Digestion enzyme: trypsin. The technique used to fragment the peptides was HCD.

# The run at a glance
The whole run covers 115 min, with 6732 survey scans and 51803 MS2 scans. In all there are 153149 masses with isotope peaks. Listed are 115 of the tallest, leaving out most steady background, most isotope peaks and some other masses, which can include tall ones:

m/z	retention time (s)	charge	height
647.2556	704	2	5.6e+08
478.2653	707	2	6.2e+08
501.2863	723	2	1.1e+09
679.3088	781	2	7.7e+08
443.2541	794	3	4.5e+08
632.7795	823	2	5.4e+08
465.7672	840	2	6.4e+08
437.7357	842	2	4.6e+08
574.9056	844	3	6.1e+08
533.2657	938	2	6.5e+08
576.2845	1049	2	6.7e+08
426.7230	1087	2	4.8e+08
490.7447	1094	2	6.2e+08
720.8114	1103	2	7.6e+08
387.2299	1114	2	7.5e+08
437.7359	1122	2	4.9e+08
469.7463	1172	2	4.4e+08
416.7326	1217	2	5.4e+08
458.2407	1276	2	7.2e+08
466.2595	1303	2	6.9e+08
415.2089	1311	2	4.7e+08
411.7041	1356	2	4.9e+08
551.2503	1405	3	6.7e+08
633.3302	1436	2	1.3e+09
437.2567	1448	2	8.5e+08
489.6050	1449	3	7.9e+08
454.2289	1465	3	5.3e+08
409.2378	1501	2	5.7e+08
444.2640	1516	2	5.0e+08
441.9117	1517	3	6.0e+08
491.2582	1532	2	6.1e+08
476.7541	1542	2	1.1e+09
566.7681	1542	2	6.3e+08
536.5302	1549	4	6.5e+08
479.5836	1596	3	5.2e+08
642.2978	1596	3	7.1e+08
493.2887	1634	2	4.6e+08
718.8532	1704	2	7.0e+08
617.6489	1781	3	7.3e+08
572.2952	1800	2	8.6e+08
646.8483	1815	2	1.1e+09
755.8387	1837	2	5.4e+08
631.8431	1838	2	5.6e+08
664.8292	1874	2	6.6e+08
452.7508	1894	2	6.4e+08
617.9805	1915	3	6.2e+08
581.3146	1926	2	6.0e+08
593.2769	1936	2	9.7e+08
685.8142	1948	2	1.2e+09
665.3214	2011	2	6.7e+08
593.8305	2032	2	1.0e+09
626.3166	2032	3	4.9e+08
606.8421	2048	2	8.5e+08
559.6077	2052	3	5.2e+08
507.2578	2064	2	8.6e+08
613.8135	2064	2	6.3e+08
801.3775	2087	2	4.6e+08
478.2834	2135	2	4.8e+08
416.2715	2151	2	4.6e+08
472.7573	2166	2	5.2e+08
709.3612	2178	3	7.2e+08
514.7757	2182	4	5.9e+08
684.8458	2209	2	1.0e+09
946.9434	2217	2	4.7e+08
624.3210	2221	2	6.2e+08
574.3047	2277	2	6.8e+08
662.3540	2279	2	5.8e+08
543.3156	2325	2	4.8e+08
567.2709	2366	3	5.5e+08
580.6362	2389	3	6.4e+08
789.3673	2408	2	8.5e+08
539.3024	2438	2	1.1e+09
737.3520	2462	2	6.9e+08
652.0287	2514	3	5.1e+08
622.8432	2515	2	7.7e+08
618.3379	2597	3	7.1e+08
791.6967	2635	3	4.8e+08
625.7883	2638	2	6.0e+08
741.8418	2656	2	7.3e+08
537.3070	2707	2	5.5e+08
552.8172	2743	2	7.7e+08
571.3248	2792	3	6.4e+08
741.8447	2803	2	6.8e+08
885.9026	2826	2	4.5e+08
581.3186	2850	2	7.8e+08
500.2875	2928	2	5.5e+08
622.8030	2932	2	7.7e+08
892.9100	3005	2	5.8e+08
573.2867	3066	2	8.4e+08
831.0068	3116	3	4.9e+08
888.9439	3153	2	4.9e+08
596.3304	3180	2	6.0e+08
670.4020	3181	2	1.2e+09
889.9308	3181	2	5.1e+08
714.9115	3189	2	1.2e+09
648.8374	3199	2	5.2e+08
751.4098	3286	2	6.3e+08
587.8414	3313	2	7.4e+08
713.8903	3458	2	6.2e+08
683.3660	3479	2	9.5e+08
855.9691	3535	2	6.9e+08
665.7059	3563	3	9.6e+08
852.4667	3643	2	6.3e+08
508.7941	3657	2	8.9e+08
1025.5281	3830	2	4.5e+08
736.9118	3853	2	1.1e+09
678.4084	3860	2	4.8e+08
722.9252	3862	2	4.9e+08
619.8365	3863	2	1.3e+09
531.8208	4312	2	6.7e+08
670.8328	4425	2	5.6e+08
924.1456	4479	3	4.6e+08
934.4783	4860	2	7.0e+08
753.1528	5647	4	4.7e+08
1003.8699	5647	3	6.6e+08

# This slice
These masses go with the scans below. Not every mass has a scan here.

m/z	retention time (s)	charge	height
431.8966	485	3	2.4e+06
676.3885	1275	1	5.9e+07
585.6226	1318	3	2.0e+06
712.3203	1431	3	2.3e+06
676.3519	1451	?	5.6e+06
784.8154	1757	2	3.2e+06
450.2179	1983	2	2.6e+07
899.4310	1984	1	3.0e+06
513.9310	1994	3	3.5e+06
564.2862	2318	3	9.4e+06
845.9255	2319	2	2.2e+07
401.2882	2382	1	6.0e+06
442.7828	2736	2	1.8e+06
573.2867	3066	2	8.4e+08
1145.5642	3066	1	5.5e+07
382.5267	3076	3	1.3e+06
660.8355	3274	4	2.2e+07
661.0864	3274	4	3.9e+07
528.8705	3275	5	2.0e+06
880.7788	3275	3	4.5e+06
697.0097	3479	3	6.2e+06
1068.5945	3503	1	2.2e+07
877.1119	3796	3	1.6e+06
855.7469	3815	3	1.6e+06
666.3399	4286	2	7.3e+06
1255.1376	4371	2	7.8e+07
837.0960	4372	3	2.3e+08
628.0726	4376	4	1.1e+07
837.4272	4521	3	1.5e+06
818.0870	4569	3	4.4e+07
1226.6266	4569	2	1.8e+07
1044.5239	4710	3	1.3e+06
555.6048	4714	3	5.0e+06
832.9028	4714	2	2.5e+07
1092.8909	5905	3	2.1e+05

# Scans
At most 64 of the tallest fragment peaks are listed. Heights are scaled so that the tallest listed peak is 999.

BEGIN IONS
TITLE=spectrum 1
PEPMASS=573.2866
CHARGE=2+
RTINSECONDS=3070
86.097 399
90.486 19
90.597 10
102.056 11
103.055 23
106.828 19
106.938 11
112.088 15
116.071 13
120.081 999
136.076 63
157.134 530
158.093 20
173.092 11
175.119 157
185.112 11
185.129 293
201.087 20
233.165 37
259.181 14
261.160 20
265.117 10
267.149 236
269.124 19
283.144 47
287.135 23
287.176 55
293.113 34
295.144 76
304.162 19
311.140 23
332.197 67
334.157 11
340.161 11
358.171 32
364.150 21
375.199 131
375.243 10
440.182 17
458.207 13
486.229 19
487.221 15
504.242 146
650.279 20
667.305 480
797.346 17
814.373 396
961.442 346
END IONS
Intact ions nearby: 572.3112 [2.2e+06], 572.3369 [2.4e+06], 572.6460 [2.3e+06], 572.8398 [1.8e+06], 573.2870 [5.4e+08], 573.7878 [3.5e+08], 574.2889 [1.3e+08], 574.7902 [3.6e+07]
Explained peaks:
y1 +R 175.119
y2 +E 304.162
y3 +A 375.199
y4 +E 504.242
y5 +Y 667.305
y5^2 334.157
y6 +F 814.373
y7 +F 961.442
b2 +AL 185.129
b3 +F 332.197
y1-17 158.093
y2-17 287.135
y3-17 358.171
y4-18 486.229
y5-17 650.279
y6-17 797.346
a2 157.134
internal-EA-28 173.092
internal-EA 201.087
internal-LF-28 233.165
internal-LF 261.160
internal-YE-28 265.117
internal-FF-28 267.149
internal-FY-28 283.144
internal-YE 293.113
internal-FF 295.144
internal-FY 311.140
internal-YEA 364.150
internal-FYE 440.182
internal-FFY 458.207
imm(L/I) 86.097
imm(E) 102.056
imm(R-17) 112.088
imm(F) 120.081
imm(Y) 136.076
Possible peptides:
* ALFFYEAER - 99%

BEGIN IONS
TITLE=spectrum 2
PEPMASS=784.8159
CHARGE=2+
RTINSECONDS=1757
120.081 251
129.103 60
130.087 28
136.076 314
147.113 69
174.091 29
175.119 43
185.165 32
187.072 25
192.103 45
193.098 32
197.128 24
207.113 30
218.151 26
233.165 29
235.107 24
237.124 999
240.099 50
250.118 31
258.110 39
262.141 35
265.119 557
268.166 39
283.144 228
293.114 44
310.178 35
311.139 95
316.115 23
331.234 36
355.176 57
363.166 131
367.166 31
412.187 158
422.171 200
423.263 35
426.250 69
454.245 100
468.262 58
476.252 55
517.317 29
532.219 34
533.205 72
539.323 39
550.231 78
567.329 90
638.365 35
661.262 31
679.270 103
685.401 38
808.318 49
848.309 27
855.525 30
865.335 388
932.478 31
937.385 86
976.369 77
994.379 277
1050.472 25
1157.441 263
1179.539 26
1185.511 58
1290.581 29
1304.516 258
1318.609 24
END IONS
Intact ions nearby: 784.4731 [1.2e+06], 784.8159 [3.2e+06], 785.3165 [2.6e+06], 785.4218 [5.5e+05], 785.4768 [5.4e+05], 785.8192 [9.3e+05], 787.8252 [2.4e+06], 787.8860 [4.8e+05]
Explained peaks:
y1 +K 147.113
y2 +D 262.141
y3 +C[+57.0215] 422.171
y4 +Q 550.231
y5 +E 679.270
y6 +E 808.318
y7 +G 865.335
y8 +E 994.379
y9 +Y 1157.441
y10 +F 1304.516
b2 +TY 265.119
b3 +F 412.187
y1-18 129.103
y1-17 130.087
y4-18 532.219
y4-17 533.205
y5-18 661.262
y7-17 848.309
y8-18 976.369
a2 237.124
internal-EG 187.072
internal-EQ-18 240.099
internal-EQ 258.110
internal-YF-28 283.144
internal-YE 293.114
internal-YF 311.139
internal-EGE 316.115
imm(F) 120.081
imm(Y) 136.076
Possible peptides:
* TYFYEGEEQC[+57.0215]DK - 99%

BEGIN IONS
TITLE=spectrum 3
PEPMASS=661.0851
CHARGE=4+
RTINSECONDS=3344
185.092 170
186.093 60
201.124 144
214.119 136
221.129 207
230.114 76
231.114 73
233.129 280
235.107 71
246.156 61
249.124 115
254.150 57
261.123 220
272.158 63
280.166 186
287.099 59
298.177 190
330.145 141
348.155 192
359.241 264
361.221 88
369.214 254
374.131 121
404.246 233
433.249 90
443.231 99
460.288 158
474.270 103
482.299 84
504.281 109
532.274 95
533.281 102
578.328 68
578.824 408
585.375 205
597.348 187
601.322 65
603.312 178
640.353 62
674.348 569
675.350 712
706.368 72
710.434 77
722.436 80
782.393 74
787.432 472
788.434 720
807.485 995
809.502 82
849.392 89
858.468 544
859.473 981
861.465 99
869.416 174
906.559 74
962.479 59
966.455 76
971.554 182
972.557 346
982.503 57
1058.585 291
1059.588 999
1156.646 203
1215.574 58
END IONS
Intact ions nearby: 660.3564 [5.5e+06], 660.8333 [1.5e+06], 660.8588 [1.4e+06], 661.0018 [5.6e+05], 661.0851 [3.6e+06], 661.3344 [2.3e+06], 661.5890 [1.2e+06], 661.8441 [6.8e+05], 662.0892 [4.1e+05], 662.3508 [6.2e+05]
Explained peaks:
y3 +SVR 361.221
y4 +V 460.288
y5 +H 597.348
y6 +L 710.434
y7 +P 807.485
y7^2 404.246
y8 +V 906.559
b2 +FT 249.124
b2-18 231.114
a2 221.129
Possible peptides:
* FTVNLHTNTADFSGNDVPLHVSVR at M+1 - 40%
* FTVN[+0.9840]LHTNTADFSGNDVPLHVSVR - 25%
* FTVNLHTN[+0.9840]TADFSGNDVPLHVSVR - 20%
* something unlisted - 15%

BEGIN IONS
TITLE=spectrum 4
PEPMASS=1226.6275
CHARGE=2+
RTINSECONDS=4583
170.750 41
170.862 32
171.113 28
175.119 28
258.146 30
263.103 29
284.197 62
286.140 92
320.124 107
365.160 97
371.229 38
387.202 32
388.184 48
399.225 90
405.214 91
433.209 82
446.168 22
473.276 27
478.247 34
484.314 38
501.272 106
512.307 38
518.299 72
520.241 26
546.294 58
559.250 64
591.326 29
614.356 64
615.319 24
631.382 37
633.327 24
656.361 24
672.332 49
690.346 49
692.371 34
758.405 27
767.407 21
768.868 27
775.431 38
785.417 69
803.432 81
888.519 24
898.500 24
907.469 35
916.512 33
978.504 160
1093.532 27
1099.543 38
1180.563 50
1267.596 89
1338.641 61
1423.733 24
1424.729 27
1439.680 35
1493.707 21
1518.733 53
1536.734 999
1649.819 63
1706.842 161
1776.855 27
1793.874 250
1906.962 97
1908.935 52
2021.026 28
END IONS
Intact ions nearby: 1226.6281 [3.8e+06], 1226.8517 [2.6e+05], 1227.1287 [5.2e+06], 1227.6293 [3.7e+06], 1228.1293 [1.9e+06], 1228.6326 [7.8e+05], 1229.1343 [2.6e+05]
Explained peaks:
y1 +R 175.119
y3 +SC 365.160
y4 +I 478.247
y5 +L 591.326
y6 +T 692.371
y8 +SQ 907.469
y9 +A 978.504
y10 +D 1093.532
y11 +S 1180.563
y12 +S 1267.596
y13 +A 1338.641
y14 +T 1439.680
y15 +P 1536.734
y15^2 768.868
y16 +L 1649.819
y17 +G 1706.842
y18 +S 1793.874
y19 +L 1906.962
b2 +FD 263.103
b3 +G 320.124
b4 +L 433.209
b5 +L 546.294
b8 +LSG 803.432
b9 +L 916.512
y15-18 1518.733
y18-17 1776.855
b8-18 785.417
b9-18 898.500
a4 405.214
a5 518.299
a8 775.431
a9 888.519
internal-GL 171.113
internal-LSG 258.146
internal-GLL 284.197
internal-DGL 286.140
internal-LLSG 371.229
internal-ASQT 388.184
internal-DGLL 399.225
Possible peptides:
* FDGLLLSGLPTASSDASQTLISCR - 99%

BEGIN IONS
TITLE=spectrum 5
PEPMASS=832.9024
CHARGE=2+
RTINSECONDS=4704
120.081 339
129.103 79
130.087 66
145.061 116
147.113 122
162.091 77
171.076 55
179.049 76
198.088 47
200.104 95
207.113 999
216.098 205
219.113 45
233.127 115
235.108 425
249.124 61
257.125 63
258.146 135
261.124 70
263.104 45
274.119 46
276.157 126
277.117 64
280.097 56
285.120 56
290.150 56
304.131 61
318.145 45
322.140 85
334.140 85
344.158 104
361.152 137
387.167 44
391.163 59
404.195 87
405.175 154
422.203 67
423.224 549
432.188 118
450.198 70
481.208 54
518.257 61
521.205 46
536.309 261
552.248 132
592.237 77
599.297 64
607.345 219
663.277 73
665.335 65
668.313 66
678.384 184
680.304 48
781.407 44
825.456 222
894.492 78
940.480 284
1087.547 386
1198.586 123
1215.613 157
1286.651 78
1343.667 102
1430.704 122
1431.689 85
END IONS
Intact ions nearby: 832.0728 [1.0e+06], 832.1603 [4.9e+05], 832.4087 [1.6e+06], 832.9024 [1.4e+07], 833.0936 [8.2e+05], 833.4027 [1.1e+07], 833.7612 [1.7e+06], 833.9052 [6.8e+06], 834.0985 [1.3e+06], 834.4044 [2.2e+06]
Explained peaks:
y1 +K 147.113
y2 +E 276.157
y3 +F 423.224
y4 +I 536.309
y5 +A 607.345
y6 +A 678.384
y7 +F 825.456
y8 +D 940.480
y9 +F 1087.547
y10 +Q 1215.613
y11 +A 1286.651
y12 +G 1343.667
y13 +S 1430.704
b2 +SF 235.108
b3 +S 322.140
b5 +GA 450.198
y1-18 129.103
y1-17 130.087
y2-18 258.146
y10-17 1198.586
y10-18^2 599.297
b3-18 304.131
b4-18 361.152
b5-18 432.188
a2 207.113
a5 422.203
internal-SG 145.061
internal-SGA-18 198.088
internal-AQ 200.104
internal-SGA 216.098
internal-FA 219.113
internal-FE-28 249.124
internal-GAQ 257.125
internal-FD 263.104
internal-FE 277.117
internal-FAA 290.150
internal-DFA 334.140
internal-SGAQ 344.158
internal-QFD 391.163
internal-GAQF 404.195
internal-DFAA 405.175
internal-FDFA 481.208
imm(F) 120.081
Possible peptides:
* SFSGAQFDFAAIFEK - 99%

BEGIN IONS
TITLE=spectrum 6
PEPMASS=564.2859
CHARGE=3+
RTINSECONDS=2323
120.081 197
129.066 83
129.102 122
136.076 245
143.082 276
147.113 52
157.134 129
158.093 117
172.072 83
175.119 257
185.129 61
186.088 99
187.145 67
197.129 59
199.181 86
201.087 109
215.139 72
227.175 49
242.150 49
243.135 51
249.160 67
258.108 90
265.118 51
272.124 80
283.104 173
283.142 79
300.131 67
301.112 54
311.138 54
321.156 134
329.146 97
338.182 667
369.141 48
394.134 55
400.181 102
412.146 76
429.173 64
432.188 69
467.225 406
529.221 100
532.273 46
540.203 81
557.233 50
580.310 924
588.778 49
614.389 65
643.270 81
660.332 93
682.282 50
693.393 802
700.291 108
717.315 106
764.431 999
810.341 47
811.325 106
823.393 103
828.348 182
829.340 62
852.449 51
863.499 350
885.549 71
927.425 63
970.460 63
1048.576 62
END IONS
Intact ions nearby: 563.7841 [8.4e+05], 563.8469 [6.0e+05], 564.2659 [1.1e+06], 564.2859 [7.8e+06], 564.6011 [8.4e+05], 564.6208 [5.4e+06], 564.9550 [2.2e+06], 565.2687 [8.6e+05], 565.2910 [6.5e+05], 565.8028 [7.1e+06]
Explained peaks:
y1 +R 175.119
y2 +Y 338.182
y3 +E 467.225
y4 +I 580.310
y5 +I 693.393
y6 +A 764.431
y7 +V 863.499
y9 +GQ 1048.576
b2 +AA 143.082
b3 +E 272.124
b4 +G 329.146
b5 +A 400.181
b6 +E 529.221
b7 +N 643.270
b8 +G 700.291
b9 +Q 828.348
b10 +V 927.425
y1-17 158.093
y2-17 321.156
b4-18 311.138
b8-18 682.282
b9-18 810.341
b9-17 811.325
internal-GA 129.066
internal-AI-28 157.134
internal-NG 172.072
internal-AI 185.129
internal-GQ 186.088
internal-II-28 199.181
internal-AE 201.087
internal-IE-28 215.139
internal-II 227.175
internal-IE 243.135
internal-AEG 258.108
internal-NGQ 300.131
internal-ENGQ 429.173
imm(Y) 136.076
Possible peptides:
* AAEGAENGQVAIIEYR - 99%

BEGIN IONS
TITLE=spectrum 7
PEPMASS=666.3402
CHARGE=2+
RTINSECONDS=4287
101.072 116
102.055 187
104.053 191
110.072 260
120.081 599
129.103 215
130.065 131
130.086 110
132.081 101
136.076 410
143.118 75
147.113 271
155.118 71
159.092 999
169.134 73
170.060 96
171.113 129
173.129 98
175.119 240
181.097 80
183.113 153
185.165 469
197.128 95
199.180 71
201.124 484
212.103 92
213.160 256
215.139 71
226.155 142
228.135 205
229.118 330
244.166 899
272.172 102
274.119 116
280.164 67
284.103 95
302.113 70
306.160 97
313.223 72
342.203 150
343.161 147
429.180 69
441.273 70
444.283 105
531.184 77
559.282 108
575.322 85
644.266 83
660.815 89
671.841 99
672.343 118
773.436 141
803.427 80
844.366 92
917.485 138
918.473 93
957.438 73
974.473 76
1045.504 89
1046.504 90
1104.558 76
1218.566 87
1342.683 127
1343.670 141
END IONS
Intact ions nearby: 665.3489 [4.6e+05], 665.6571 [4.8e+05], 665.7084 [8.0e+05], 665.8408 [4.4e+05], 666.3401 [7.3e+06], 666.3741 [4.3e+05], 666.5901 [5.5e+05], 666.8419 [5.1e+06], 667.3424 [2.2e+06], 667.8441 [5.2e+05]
Explained peaks:
y1 +K 147.113
y2 +P 244.166
y4 +SI 444.283
y5 +M 575.322
y7 +DL 803.427
y8 +N 917.485
y10 +DW 1218.566
b2 +ID 229.118
b5 +WND 644.266
y1-18 129.103
y1-17 130.086
y2-18 226.155
a2 201.124
internal-NDL 343.161
internal-DWND 531.184
imm(M) 104.053
imm(W) 159.092
Possible peptides:
* IDWNDLMSIPK - 99%
Probably mixed in: LVLDIVPTVATTHVTEMR (3+), giving y1 175.119, b2 213.160, y2 306.160, b4 441.273, y8 974.473, y9 1045.504, y12 1342.683

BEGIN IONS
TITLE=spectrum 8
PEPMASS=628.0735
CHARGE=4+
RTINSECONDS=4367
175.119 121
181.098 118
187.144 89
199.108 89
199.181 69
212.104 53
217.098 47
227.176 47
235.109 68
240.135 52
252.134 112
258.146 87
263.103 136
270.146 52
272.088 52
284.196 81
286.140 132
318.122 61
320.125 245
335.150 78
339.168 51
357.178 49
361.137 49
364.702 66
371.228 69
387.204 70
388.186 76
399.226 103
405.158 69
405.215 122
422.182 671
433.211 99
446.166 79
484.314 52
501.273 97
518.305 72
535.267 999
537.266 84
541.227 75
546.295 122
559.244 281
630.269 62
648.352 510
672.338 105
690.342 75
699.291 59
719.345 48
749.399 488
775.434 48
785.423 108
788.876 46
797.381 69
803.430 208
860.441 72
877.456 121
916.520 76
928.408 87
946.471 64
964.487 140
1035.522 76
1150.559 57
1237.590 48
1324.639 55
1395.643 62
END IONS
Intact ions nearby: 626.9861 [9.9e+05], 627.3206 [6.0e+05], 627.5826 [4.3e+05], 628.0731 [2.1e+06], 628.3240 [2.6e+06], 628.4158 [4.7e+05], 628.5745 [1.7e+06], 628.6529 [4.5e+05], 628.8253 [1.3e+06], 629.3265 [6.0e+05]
Against scan 4, this peptide measures about 57.02 Da heavier. Shared peaks include that scan's b2, b3, b4, b5, b8, b9 and y1. Shifted by that mass: scan 4's y3 to 422.182, y4 to 535.267, y5 to 648.352, y6 to 749.399, y8 to 964.487.
Explained peaks:
y1 +R 175.119
y2 +C[+57.0215] 335.150
y3 +S 422.182
y4 +I 535.267
y5 +L 648.352
y6 +T 749.399
y7 +Q 877.456
y8 +S 964.487
y9 +A 1035.522
y10 +D 1150.559
y11 +S 1237.590
y13 +AS 1395.643
y15^2 +PT 797.381
b2 +FD 263.103
b3 +G 320.125
b4 +L 433.211
b5 +L 546.295
b8 +LSG 803.430
b9 +L 916.520
y2-17 318.122
y3-17 405.158
y7-17 860.441
y8-18 946.471
y15-17^2 788.876
b8-18 785.423
a2 235.109
a4 405.215
a8 775.434
internal-PT-18 181.098
internal-PT 199.108
internal-LL-28 199.181
internal-LL 227.176
internal-LSG-18 240.135
internal-PTA-18 252.134
internal-LSG 258.146
internal-PTA 270.146
internal-GLL 284.196
internal-DGL 286.140
internal-PTAS 357.178
internal-ASSD 361.137
internal-LLSG 371.228
internal-ASQT 388.186
internal-DGLL 399.226
Possible peptides:
* FDGLLLSGLPTASSDASQTLISC[+57.0215]R - 99%

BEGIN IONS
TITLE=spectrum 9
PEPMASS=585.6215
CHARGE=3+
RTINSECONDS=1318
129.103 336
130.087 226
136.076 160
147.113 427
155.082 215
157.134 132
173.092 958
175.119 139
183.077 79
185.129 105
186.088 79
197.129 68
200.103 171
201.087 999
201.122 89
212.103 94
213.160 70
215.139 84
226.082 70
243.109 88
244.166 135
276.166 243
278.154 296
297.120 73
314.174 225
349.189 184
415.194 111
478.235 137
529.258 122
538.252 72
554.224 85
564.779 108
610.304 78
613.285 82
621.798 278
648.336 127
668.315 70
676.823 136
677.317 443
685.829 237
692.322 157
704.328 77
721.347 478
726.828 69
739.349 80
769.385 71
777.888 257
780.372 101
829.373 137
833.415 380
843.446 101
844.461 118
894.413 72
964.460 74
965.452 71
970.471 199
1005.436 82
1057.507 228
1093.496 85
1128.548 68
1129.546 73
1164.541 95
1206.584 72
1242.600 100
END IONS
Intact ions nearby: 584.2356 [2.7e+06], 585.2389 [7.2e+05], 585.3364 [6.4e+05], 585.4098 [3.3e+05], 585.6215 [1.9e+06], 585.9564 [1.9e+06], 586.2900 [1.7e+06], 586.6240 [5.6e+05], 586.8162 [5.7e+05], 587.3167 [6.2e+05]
Explained peaks:
y1 +K 147.113
y2 +M 278.154
y3 +A 349.189
y4 +E 478.235
y6 +GI 648.336
y8 +GQ 833.415
y9 +H 970.471
y10 +S 1057.507
y10^2 529.258
y11 +A 1128.548
y11^2 564.779
y12 +N 1242.600
y12^2 621.798
y13^2 +Q 685.829
y14^2 +A 721.347
y15^2 +L 777.888
b2 +AE 201.087
b3 +L 314.174
b12 1164.541
b15^2 +IEA 739.349
y1-18 129.103
y1-17 130.087
y12-17^2 613.285
y13-18^2 676.823
y13-17^2 677.317
y15-17^2 769.385
b2-18 183.077
a2 173.092
internal-LA-28 157.134
internal-LA 185.129
internal-NA 186.088
internal-AQ 200.103
internal-QN 243.109
y11 isotope 1129.546
Possible peptides:
* AELAQNASHGQGIEAMK - 99%

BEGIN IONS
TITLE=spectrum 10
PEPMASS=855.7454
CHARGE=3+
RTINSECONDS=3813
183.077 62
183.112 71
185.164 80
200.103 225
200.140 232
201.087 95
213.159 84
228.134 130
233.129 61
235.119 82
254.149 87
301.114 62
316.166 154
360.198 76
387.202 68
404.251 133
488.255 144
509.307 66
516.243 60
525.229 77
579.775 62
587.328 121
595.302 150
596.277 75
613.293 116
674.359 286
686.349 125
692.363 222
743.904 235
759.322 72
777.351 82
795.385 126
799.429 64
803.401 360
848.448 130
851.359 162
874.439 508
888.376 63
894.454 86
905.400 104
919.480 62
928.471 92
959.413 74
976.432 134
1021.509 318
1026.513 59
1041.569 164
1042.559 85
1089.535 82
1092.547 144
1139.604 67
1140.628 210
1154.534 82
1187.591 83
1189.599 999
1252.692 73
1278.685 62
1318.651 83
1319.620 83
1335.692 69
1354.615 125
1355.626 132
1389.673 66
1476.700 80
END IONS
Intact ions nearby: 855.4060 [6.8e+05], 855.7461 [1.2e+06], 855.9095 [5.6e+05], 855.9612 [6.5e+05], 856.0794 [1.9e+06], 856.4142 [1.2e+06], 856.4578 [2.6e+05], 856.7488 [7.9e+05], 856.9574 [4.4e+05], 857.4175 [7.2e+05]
Explained peaks:
y3 +NAR 360.198
y4 +Q 488.255
y5 +V 587.328
y6 +S 674.359
y7 +E 803.401
y8 +A 874.439
y9 +F 1021.509
y10 +A 1092.547
y11 +P 1189.599
y11^2 595.302
y12 +E 1318.651
y13 +A 1389.673
y14 +S 1476.700
b2 +AQ 200.103
b6 613.293
b8 +YE 905.400
b9 +A 976.432
b10 +L 1089.535
b2-17 183.077
b5-17 525.229
b6-17 596.277
b7-17 759.322
b8-17 888.376
b9-17 959.413
internal-VQ-28 200.140
internal-EA 201.087
internal-VQ 228.134
internal-DNA 301.114
internal-PAF 316.166
internal-PAFA 387.202
internal-PAFAE 516.243
Possible peptides:
* AQIDNAYEALSAEPAFAESVQNAR - 99%

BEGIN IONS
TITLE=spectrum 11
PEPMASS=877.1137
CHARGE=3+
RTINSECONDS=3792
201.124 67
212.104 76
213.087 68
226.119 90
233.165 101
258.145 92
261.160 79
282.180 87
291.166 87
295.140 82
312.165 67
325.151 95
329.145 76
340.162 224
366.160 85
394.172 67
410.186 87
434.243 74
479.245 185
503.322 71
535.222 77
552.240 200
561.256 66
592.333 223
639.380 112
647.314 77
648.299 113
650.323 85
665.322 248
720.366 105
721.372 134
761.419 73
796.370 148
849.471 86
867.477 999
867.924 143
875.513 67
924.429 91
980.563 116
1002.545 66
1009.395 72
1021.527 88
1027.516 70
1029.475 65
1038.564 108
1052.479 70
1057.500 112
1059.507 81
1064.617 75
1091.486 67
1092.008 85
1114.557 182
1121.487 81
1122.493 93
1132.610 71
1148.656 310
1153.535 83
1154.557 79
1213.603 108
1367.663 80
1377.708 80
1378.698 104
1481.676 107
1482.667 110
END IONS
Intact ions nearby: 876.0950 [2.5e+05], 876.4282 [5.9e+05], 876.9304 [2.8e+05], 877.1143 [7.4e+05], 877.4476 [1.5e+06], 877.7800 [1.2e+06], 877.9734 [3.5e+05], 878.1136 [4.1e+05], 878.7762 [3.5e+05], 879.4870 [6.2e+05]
Explained peaks:
y5 639.380
y7 +PM 867.477
y7^2 434.243
y8 +I 980.563
y10 +PA 1148.656
y12 +DN 1377.708
b3 +PAG 226.119
b4 +N 340.162
b6 +PD 552.240
b7 +L 665.322
b8 +M 796.370
b9 +Q 924.429
b10 +Q 1052.479
b14 1481.676
y2-18 258.145
y7-18 849.471
b6-17 535.222
b7-18 647.314
b7-17 648.299
b11-18 1121.487
b11-17 1122.493
a4 312.165
internal-SL 201.124
internal-NP 212.104
internal-PD 213.087
internal-PAI 282.180
internal-PMH 366.160
internal-IPMH 479.245
internal-PMHLIE 721.372
b14 isotope 1482.667
Possible peptides:
* PAGNPDLMQQSLDNPAIPMHLIEK - 99%

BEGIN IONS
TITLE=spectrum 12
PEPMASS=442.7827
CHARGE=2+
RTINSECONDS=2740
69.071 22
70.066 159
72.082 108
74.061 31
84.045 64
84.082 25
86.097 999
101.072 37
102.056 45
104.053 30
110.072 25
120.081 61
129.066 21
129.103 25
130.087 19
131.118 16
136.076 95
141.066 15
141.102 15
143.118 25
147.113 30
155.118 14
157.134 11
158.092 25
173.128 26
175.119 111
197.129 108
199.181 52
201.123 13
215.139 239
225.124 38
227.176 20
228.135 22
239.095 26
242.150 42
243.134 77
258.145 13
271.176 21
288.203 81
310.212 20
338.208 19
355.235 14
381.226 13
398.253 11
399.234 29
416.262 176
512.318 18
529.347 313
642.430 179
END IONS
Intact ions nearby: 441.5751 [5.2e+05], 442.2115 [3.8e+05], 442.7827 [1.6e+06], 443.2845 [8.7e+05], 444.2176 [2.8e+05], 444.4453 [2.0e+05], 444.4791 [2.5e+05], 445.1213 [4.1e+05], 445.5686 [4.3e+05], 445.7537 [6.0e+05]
Explained peaks:
y1 +R 175.119
y2 +L 288.203
y3 +Q 416.262
y4 +L 529.347
y5 +I 642.430
b2 +EL 243.134
y1-17 158.092
y2-17 271.176
y3-18 398.253
y3-17 399.234
y4-17 512.318
b2-18 225.124
b3-18 338.208
a1 102.056
a2 215.139
internal-LI-28 199.181
internal-LI 227.176
internal-LQ 242.150
internal-ILQ 355.235
imm(E-18) 84.045
imm(L/I) 86.097
imm(Q) 101.072
Possible peptides:
* ELILQLR - 98%

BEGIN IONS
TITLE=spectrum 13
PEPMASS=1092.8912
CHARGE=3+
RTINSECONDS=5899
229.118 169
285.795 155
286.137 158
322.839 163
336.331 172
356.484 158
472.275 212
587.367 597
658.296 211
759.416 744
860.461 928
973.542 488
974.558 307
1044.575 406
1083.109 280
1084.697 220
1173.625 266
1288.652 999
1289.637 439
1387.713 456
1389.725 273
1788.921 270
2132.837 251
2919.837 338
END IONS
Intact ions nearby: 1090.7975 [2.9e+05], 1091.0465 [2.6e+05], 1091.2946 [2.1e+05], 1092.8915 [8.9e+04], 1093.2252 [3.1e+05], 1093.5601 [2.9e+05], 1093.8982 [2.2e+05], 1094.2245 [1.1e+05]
Explained peaks:
y4 587.367
y6 +GD 759.416
y7 +T 860.461
y8 +I 973.542
y9 +A 1044.575
y10 +E 1173.625
y11 +D 1288.652
y12 +V 1387.713
b2 +LD 229.118
b6 658.296
Possible peptides:
* LDATEQSLLDNSLLSTSTVDEAITGDWLIR - 90%

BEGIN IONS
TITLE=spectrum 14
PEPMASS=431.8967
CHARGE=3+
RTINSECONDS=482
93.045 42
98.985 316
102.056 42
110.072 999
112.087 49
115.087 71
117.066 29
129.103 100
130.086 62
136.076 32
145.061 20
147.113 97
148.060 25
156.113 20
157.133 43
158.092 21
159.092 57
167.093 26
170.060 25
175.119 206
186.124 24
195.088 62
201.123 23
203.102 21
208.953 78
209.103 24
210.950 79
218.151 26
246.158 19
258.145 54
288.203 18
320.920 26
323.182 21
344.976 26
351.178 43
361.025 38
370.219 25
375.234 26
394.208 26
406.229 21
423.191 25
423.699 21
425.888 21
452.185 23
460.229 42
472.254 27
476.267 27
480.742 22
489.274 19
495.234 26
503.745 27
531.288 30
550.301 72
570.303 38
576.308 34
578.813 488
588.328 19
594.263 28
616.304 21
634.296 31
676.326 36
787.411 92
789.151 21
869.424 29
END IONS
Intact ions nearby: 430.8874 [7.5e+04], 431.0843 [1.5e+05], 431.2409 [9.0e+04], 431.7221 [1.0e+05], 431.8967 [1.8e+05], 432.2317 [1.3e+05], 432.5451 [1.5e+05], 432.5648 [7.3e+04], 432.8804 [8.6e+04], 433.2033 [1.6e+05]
Explained peaks:
y1 +R 175.119
y2 +L 288.203
y3 +S 375.234
y4 +N 489.274
y5 +S 576.308
y7 +PN 787.411
y7^2 394.208
y8^2 +R 472.254
y10^2 +GV 550.301
y11^2 +G 578.813
b2 +HG 195.088
b4 +GV 351.178
b9^2 460.229
b10^2 +S 503.745
y1-17 158.092
y11-17^2 570.303
b10-17^2 495.234
a2 167.093
a4 323.182
internal-SL 201.123
internal-GGVR 370.219
imm(H) 110.072
imm(R-17) 112.087
Possible peptides:
* HGGVRPNSNSLR - 99%

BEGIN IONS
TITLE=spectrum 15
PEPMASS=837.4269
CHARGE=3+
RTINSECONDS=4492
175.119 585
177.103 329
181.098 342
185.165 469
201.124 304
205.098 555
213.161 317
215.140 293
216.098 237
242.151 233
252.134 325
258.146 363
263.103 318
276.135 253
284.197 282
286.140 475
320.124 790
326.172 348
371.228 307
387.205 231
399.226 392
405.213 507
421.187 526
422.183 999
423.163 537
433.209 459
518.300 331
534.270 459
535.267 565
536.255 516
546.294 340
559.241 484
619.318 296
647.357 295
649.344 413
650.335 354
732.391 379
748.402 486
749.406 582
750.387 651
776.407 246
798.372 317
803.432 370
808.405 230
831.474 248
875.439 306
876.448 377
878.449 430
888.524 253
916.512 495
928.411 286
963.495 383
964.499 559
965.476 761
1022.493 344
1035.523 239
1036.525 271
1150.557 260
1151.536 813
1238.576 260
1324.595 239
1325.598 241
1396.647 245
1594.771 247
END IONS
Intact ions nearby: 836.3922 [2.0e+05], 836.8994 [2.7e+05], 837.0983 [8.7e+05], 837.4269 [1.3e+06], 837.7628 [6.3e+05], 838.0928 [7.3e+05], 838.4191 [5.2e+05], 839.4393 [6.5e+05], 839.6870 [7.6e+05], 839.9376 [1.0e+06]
Compared with scan 8, this peptide measures about 0.99 Da heavier. Recurring here: that scan's b4, b5, b8, b9, y1, y3, y4 and y6. Shifted by that mass: scan 8's y7 to 878.449, y8 to 965.476, y9 to 1036.525, y10 to 1151.536, y11 to 1238.576.
Explained peaks:
y1 +R 175.119
y3 +SC[+57.0215] 422.183
y4 +I 535.267
y6 +TL 749.406
y7 +Q[+0.9840] 878.449
y8 +S 965.476
y9 +A 1036.525
y10 +D 1151.536
y11 +S 1238.576
y12 +S 1325.598
y13 +A 1396.647
b2 +FD 263.103
b3 +G 320.124
b4 +L 433.209
b5 +L 546.294
b8 +LSG 803.432
b9 +L 916.512
a4 405.213
a5 518.300
a9 888.524
internal-LSG 258.146
internal-GLL 284.197
internal-DGL 286.140
internal-LLSG 371.228
internal-DGLL 399.226
internal-PTASSD 559.241
Possible peptides:
* FDGLLLSGLPTASSDASQ[+0.9840]TLISC[+57.0215]R - 65%
* something unlisted - 35%

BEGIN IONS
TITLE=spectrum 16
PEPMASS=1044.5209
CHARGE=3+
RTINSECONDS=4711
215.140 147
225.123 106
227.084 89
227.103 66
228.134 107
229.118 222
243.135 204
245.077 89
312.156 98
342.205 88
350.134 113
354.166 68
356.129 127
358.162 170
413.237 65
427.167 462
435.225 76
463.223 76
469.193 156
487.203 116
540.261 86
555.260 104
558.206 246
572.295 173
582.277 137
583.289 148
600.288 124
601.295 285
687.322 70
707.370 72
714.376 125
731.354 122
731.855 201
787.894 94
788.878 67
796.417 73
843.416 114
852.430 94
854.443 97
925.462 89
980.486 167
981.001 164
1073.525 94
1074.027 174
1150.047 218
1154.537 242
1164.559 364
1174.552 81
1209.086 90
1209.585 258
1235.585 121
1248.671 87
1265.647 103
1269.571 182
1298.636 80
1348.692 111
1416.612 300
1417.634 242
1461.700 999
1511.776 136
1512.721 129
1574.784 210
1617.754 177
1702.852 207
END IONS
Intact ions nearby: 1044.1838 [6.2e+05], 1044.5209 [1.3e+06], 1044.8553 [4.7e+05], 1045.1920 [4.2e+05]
Explained peaks:
y5 601.295
y6 +L 714.376
y7 +E 843.416
y8 +H 980.486
y10 +PS 1164.559
y11 +A 1235.585
y13 +PE 1461.700
y13^2 731.354
y14 +L 1574.784
y14^2 787.894
y15 +Q 1702.852
y19^2 1073.525
y22^2 +AAE 1209.086
y23^2 +L 1265.647
b2 +EL 243.135
b4 +ED 487.203
b5 +L 600.288
y5-18 583.289
b2-18 225.123
b3-18 354.166
b4-18 469.193
b5-18 582.277
b11-18 1209.585
a2 215.140
a5 572.295
internal-PE 227.103
internal-VQ 228.134
internal-DL 229.118
internal-ED 245.077
internal-DLL 342.205
internal-LED 358.162
internal-DLLA 413.237
y13^2 isotope 731.855
y19^2 isotope 1074.027
Possible peptides:
* ELEDLLAAEWGTVQLPEAPSHELPEAER at M+2 - 95%

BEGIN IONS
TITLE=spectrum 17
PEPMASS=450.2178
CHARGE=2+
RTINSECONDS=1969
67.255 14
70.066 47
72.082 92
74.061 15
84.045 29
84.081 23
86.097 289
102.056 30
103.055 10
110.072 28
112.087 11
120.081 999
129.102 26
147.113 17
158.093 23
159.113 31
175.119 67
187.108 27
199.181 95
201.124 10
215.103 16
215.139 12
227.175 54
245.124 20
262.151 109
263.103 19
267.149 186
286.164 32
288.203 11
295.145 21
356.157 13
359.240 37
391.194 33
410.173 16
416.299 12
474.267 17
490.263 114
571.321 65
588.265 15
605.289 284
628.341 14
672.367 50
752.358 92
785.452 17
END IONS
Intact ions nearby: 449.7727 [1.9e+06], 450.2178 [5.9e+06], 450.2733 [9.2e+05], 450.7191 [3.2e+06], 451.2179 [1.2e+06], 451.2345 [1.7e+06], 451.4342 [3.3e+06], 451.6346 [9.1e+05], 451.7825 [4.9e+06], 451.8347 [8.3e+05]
Explained peaks:
y1 +R 175.119
y2 +S 262.151
y3 +E 391.194
y4 +V 490.263
y5 +D 605.289
y6 +F 752.358
b2 +FF 295.145
b3 +D 410.173
y1-17 158.093
y2-17 245.124
y5-17 588.265
a2 267.149
internal-DV-28 187.108
internal-DV 215.103
internal-FD 263.103
imm(V) 72.082
imm(E-18) 84.045
imm(E) 102.056
imm(R-17) 112.087
imm(F) 120.081
Possible peptides:
* FFDVESR - 99%
Probably mixed in: ILTPDALR (2+), giving b2 227.175, y2 288.203, y3 359.240, y4 474.267, y5 571.321, y6 672.367, y7 785.452

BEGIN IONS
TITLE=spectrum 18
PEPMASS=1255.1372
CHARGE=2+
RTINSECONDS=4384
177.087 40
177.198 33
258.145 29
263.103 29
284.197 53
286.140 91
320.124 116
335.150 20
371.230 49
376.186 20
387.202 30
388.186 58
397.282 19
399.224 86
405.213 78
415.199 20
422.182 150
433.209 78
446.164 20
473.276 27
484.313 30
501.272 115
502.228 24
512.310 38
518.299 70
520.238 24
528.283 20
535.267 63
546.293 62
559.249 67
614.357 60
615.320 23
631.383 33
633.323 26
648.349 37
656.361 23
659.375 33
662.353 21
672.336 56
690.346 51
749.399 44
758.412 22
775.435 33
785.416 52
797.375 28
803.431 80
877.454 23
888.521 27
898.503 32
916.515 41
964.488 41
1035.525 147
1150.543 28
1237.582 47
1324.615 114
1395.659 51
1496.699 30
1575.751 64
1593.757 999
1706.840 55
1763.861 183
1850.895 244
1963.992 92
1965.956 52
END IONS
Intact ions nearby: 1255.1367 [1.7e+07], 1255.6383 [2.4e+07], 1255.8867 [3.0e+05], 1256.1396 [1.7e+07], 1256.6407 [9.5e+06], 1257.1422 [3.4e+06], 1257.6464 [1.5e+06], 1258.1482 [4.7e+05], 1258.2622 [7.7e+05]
Same neutral mass as scan 8, at another charge and at about the same time. Recurring here: that scan's y6, y7, y8, y9, y10, y11, y13 and y15^2.
Explained peaks:
y2 +C[+57.0215]R 335.150
y3 +S 422.182
y4 +I 535.267
y5 +L 648.349
y6 +T 749.399
y7 +Q 877.454
y8 +S 964.488
y9 +A 1035.525
y10 +D 1150.543
y11 +S 1237.582
y12 +S 1324.615
y13 +A 1395.659
y14 +T 1496.699
y15 +P 1593.757
y15^2 797.375
y16 +L 1706.840
y17 +G 1763.861
y18 +S 1850.895
y19 +L 1963.992
b2 +FD 263.103
b3 +G 320.124
b4 +L 433.209
b5 +L 546.293
b6 +L 659.375
b8 +SG 803.431
b9 +L 916.515
y15-18 1575.751
b4-18 415.199
b5-18 528.283
b8-18 785.416
b9-18 898.503
a4 405.213
a5 518.299
a6 631.383
a8 775.435
a9 888.521
internal-LSG 258.145
internal-GLL 284.197
internal-DGL 286.140
internal-LLSG 371.230
internal-ASQT 388.186
internal-GLLL 397.282
internal-DGLL 399.224
Possible peptides:
* FDGLLLSGLPTASSDASQTLISC[+57.0215]R - 99%

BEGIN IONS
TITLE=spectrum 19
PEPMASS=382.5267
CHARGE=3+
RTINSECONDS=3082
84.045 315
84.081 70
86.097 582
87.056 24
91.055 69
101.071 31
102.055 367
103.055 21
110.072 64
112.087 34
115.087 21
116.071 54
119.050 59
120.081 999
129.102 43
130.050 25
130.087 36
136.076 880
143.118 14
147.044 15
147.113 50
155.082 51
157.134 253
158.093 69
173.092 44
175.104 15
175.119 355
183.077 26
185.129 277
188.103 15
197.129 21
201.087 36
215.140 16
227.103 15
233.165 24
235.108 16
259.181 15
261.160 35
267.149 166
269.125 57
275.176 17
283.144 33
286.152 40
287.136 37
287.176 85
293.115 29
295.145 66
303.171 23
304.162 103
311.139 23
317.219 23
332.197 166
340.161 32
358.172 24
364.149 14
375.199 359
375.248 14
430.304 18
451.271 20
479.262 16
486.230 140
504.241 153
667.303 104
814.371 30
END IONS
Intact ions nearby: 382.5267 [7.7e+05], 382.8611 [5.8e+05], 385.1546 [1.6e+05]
The same neutral mass as scan 1, at another charge and at about the same time. Recurring here: scan 1's b2, b3, y1, y2, y3, y4, y5 and y6.
Explained peaks:
y1 +R 175.119
y2 +E 304.162
y3 +A 375.199
y3^2 188.103
y4 +E 504.241
y5 +Y 667.303
y6 +F 814.371
b2 +AL 185.129
b3 +F 332.197
b4 +F 479.262
y1-17 158.093
y2-18 286.152
y2-17 287.136
y3-17 358.172
y4-18 486.230
a2 157.134
a4 451.271
internal-EA-28 173.092
internal-EA-18 183.077
internal-EA 201.087
internal-LF-28 233.165
internal-LF 261.160
internal-FF-28 267.149
internal-FY-28 283.144
internal-YE 293.115
internal-FF 295.145
internal-FY 311.139
internal-YEA 364.149
imm(E-18) 84.045
imm(L/I) 86.097
imm(E) 102.055
imm(R-17) 112.087
imm(F) 120.081
imm(Y) 136.076
Possible peptides:
* ALFFYEAER - 99%

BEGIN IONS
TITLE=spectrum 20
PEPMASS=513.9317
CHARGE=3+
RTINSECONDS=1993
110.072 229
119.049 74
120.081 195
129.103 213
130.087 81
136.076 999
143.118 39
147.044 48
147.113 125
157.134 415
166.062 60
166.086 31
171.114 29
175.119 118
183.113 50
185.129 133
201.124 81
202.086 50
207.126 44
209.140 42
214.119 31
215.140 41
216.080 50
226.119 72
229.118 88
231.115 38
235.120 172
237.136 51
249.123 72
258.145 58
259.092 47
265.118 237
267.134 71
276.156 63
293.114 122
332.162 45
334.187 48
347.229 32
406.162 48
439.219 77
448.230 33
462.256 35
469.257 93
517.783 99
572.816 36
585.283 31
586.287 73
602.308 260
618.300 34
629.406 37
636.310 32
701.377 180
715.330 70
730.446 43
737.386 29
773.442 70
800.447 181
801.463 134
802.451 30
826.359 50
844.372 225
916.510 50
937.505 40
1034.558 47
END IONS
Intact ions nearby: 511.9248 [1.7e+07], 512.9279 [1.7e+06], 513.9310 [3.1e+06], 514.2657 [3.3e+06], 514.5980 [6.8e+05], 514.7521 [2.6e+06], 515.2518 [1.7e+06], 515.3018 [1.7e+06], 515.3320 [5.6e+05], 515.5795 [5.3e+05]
Explained peaks:
y1 +R 175.119
y5 602.308
y6 +V 701.377
y7 +V 800.447
y8 +H 937.505
y8^2 469.257
y9 +P 1034.558
y9^2 517.783
b2 +YE 293.114
y5-17 585.283
a2 265.118
internal-EV-28 201.124
internal-PH-28 207.126
internal-HV-28 209.140
internal-VN 214.119
internal-PQ 226.119
internal-EV 229.118
internal-PH 235.120
internal-HV 237.136
internal-PHV 334.187
internal-VNPH 448.230
imm(H) 110.072
imm(Y) 136.076
Possible peptides:
* YEVNPHVVPQMAR - 99%
Probably mixed in: ALEEFYEK (2+), giving y1 147.113, b2 185.129, y2 276.156, y3 439.219, y4 586.287, y5 715.330, y6 844.372

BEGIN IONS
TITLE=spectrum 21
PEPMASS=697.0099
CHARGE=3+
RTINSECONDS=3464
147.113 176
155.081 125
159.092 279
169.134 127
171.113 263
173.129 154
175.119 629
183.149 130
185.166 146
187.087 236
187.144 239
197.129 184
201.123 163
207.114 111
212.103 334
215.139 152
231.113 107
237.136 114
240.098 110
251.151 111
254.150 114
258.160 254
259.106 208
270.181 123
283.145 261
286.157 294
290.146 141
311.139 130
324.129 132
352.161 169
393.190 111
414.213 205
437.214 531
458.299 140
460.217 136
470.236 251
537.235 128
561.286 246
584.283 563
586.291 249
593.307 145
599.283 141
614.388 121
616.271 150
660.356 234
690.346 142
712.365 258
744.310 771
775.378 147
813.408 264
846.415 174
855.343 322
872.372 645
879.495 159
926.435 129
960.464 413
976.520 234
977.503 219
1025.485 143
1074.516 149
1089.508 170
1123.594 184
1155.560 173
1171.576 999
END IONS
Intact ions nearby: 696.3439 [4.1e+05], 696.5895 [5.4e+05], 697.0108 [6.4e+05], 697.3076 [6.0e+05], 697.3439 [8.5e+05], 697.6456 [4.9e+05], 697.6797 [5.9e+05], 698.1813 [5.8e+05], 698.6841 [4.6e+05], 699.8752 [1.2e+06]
Explained peaks:
y1 +K 147.113
y3^2 +HE 207.114
y4 +G 470.236
y5 +E 599.283
y6 +L 712.365
y7 +T 813.408
y8 +F 960.464
y9 +N 1074.516
y10 +P 1171.576
y10^2 586.291
b2 +VW 286.157
b3 +Q 414.213
b4 +F 561.286
a2 258.160
internal-GSN 259.106
internal-EGH 324.129
internal-LEGH 437.214
internal-PNFT 460.217
imm(W) 159.092
Possible peptides:
* VWQFGSNVPNFTLEGHEK - 99%

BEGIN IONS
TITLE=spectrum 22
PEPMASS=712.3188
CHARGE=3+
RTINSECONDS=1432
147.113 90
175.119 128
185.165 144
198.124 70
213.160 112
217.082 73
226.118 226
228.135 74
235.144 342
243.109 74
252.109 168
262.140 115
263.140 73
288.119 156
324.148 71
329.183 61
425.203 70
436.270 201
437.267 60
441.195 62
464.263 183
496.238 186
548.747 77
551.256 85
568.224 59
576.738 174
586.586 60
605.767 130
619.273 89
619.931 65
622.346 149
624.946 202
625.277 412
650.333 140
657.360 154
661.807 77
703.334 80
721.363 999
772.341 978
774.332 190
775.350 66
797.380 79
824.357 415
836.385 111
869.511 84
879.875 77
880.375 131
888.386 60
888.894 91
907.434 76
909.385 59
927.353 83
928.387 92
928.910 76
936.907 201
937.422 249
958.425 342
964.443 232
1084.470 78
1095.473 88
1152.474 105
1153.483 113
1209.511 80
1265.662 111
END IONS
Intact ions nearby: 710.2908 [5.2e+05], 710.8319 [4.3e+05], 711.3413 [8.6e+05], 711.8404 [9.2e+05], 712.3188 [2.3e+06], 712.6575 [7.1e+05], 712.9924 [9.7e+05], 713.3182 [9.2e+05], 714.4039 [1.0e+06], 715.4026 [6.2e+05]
Explained peaks:
y1 +R 175.119
y7 721.363
y8 +D 836.385
y9 +A 907.434
y10 +G 964.443
y11^2 +H 551.256
y18^2 824.357
y19^2 +Q 888.386
y20^2 +P 936.907
y20^3 624.946
b2 +YV 263.140
b18^2 880.375
y11-17 1084.470
y19-17^2 879.875
y20-17^2 928.387
b12-18 1153.483
b13-18^2 605.767
a2 235.144
internal-GGH 252.109
y20^3 isotope 625.277
y19^2 isotope 888.894
Possible peptides:
* YVPQGSSNSGGHGADPFTGSGR - 90%

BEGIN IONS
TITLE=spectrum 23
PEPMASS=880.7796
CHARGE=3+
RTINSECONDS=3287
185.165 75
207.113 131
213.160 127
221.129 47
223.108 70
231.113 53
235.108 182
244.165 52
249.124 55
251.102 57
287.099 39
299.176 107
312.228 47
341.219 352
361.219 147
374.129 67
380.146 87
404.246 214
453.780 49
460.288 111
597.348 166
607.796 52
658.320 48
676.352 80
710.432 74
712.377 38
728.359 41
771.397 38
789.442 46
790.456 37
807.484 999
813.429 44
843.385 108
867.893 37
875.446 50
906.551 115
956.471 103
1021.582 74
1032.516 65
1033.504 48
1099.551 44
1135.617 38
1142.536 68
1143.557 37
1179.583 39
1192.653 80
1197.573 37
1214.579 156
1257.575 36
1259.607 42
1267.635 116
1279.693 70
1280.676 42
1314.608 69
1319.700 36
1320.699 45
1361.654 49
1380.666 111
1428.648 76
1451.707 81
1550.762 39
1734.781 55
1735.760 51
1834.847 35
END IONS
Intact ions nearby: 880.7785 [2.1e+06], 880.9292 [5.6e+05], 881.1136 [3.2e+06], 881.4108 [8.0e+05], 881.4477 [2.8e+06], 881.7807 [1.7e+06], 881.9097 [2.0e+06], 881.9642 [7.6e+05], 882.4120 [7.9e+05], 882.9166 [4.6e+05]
Explained peaks:
y3 +SVR 361.219
y4 +V 460.288
y5 +H 597.348
y5^2 299.176
y6 +L 710.432
y7 +P 807.484
y7^2 404.246
y8 +V 906.551
y8^2 453.780
y9 +D 1021.582
y10 +N 1135.617
y11 +G 1192.653
y12 +S 1279.693
y14^2 +DF 771.397
y19^2 1033.504
b2 +FT 249.124
b6 712.377
b7 +T 813.429
b10 +NTA 1099.551
b11 +D 1214.579
b11^2 607.796
b12 +F 1361.654
b16 1734.781
b16^2 867.893
y7-17 790.456
y18-17^2 956.471
b2-18 231.113
b11-17 1197.573
a2 221.129
internal-FS-28 207.113
internal-FS 235.108
internal-GND 287.099
internal-SGND 374.129
Possible peptides:
* FTVNLHTNTADFSGNDVPLHVSVR - 99%

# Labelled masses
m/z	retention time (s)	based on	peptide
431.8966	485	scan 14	HGGVRPNSNSLR
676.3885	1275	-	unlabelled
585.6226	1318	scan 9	AELAQNASHGQGIEAMK
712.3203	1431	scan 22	YVPQGSSNSGGHGADPFTGSGR
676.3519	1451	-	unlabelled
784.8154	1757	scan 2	TYFYEGEEQC[+57.0215]DK
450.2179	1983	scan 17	FFDVESR
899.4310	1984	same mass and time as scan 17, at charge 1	FFDVESR
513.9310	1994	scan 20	YEVNPHVVPQMAR
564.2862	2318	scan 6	AAEGAENGQVAIIEYR
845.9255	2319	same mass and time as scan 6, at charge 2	AAEGAENGQVAIIEYR
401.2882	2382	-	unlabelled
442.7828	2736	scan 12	ELILQLR
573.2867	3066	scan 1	ALFFYEAER
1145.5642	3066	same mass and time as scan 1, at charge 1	ALFFYEAER
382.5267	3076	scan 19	ALFFYEAER
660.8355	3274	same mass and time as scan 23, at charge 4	FTVNLHTNTADFSGNDVPLHVSVR
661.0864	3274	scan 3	FTVNLHTNTADFSGNDVPLHVSVR at M+1 (modification uncertain)
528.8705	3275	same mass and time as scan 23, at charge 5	FTVNLHTNTADFSGNDVPLHVSVR
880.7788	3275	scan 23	FTVNLHTNTADFSGNDVPLHVSVR
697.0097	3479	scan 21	VWQFGSNVPNFTLEGHEK
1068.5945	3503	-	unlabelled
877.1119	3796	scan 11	PAGNPDLMQQSLDNPAIPMHLIEK
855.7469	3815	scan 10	AQIDNAYEALSAEPAFAESVQNAR
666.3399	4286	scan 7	IDWNDLMSIPK
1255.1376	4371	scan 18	FDGLLLSGLPTASSDASQTLISC[+57.0215]R
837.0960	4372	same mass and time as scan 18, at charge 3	FDGLLLSGLPTASSDASQTLISC[+57.0215]R
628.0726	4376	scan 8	FDGLLLSGLPTASSDASQTLISC[+57.0215]R
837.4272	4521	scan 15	FDGLLLSGLPTASSDASQ[+0.9840]TLISC[+57.0215]R (uncertain)
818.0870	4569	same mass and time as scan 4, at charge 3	FDGLLLSGLPTASSDASQTLISCR
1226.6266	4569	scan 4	FDGLLLSGLPTASSDASQTLISCR
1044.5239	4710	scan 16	ELEDLLAAEWGTVQLPEAPSHELPEAER at M+2
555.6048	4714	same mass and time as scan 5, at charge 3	SFSGAQFDFAAIFEK
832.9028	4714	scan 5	SFSGAQFDFAAIFEK
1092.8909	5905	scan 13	LDATEQSLLDNSLLSTSTVDEAITGDWLIR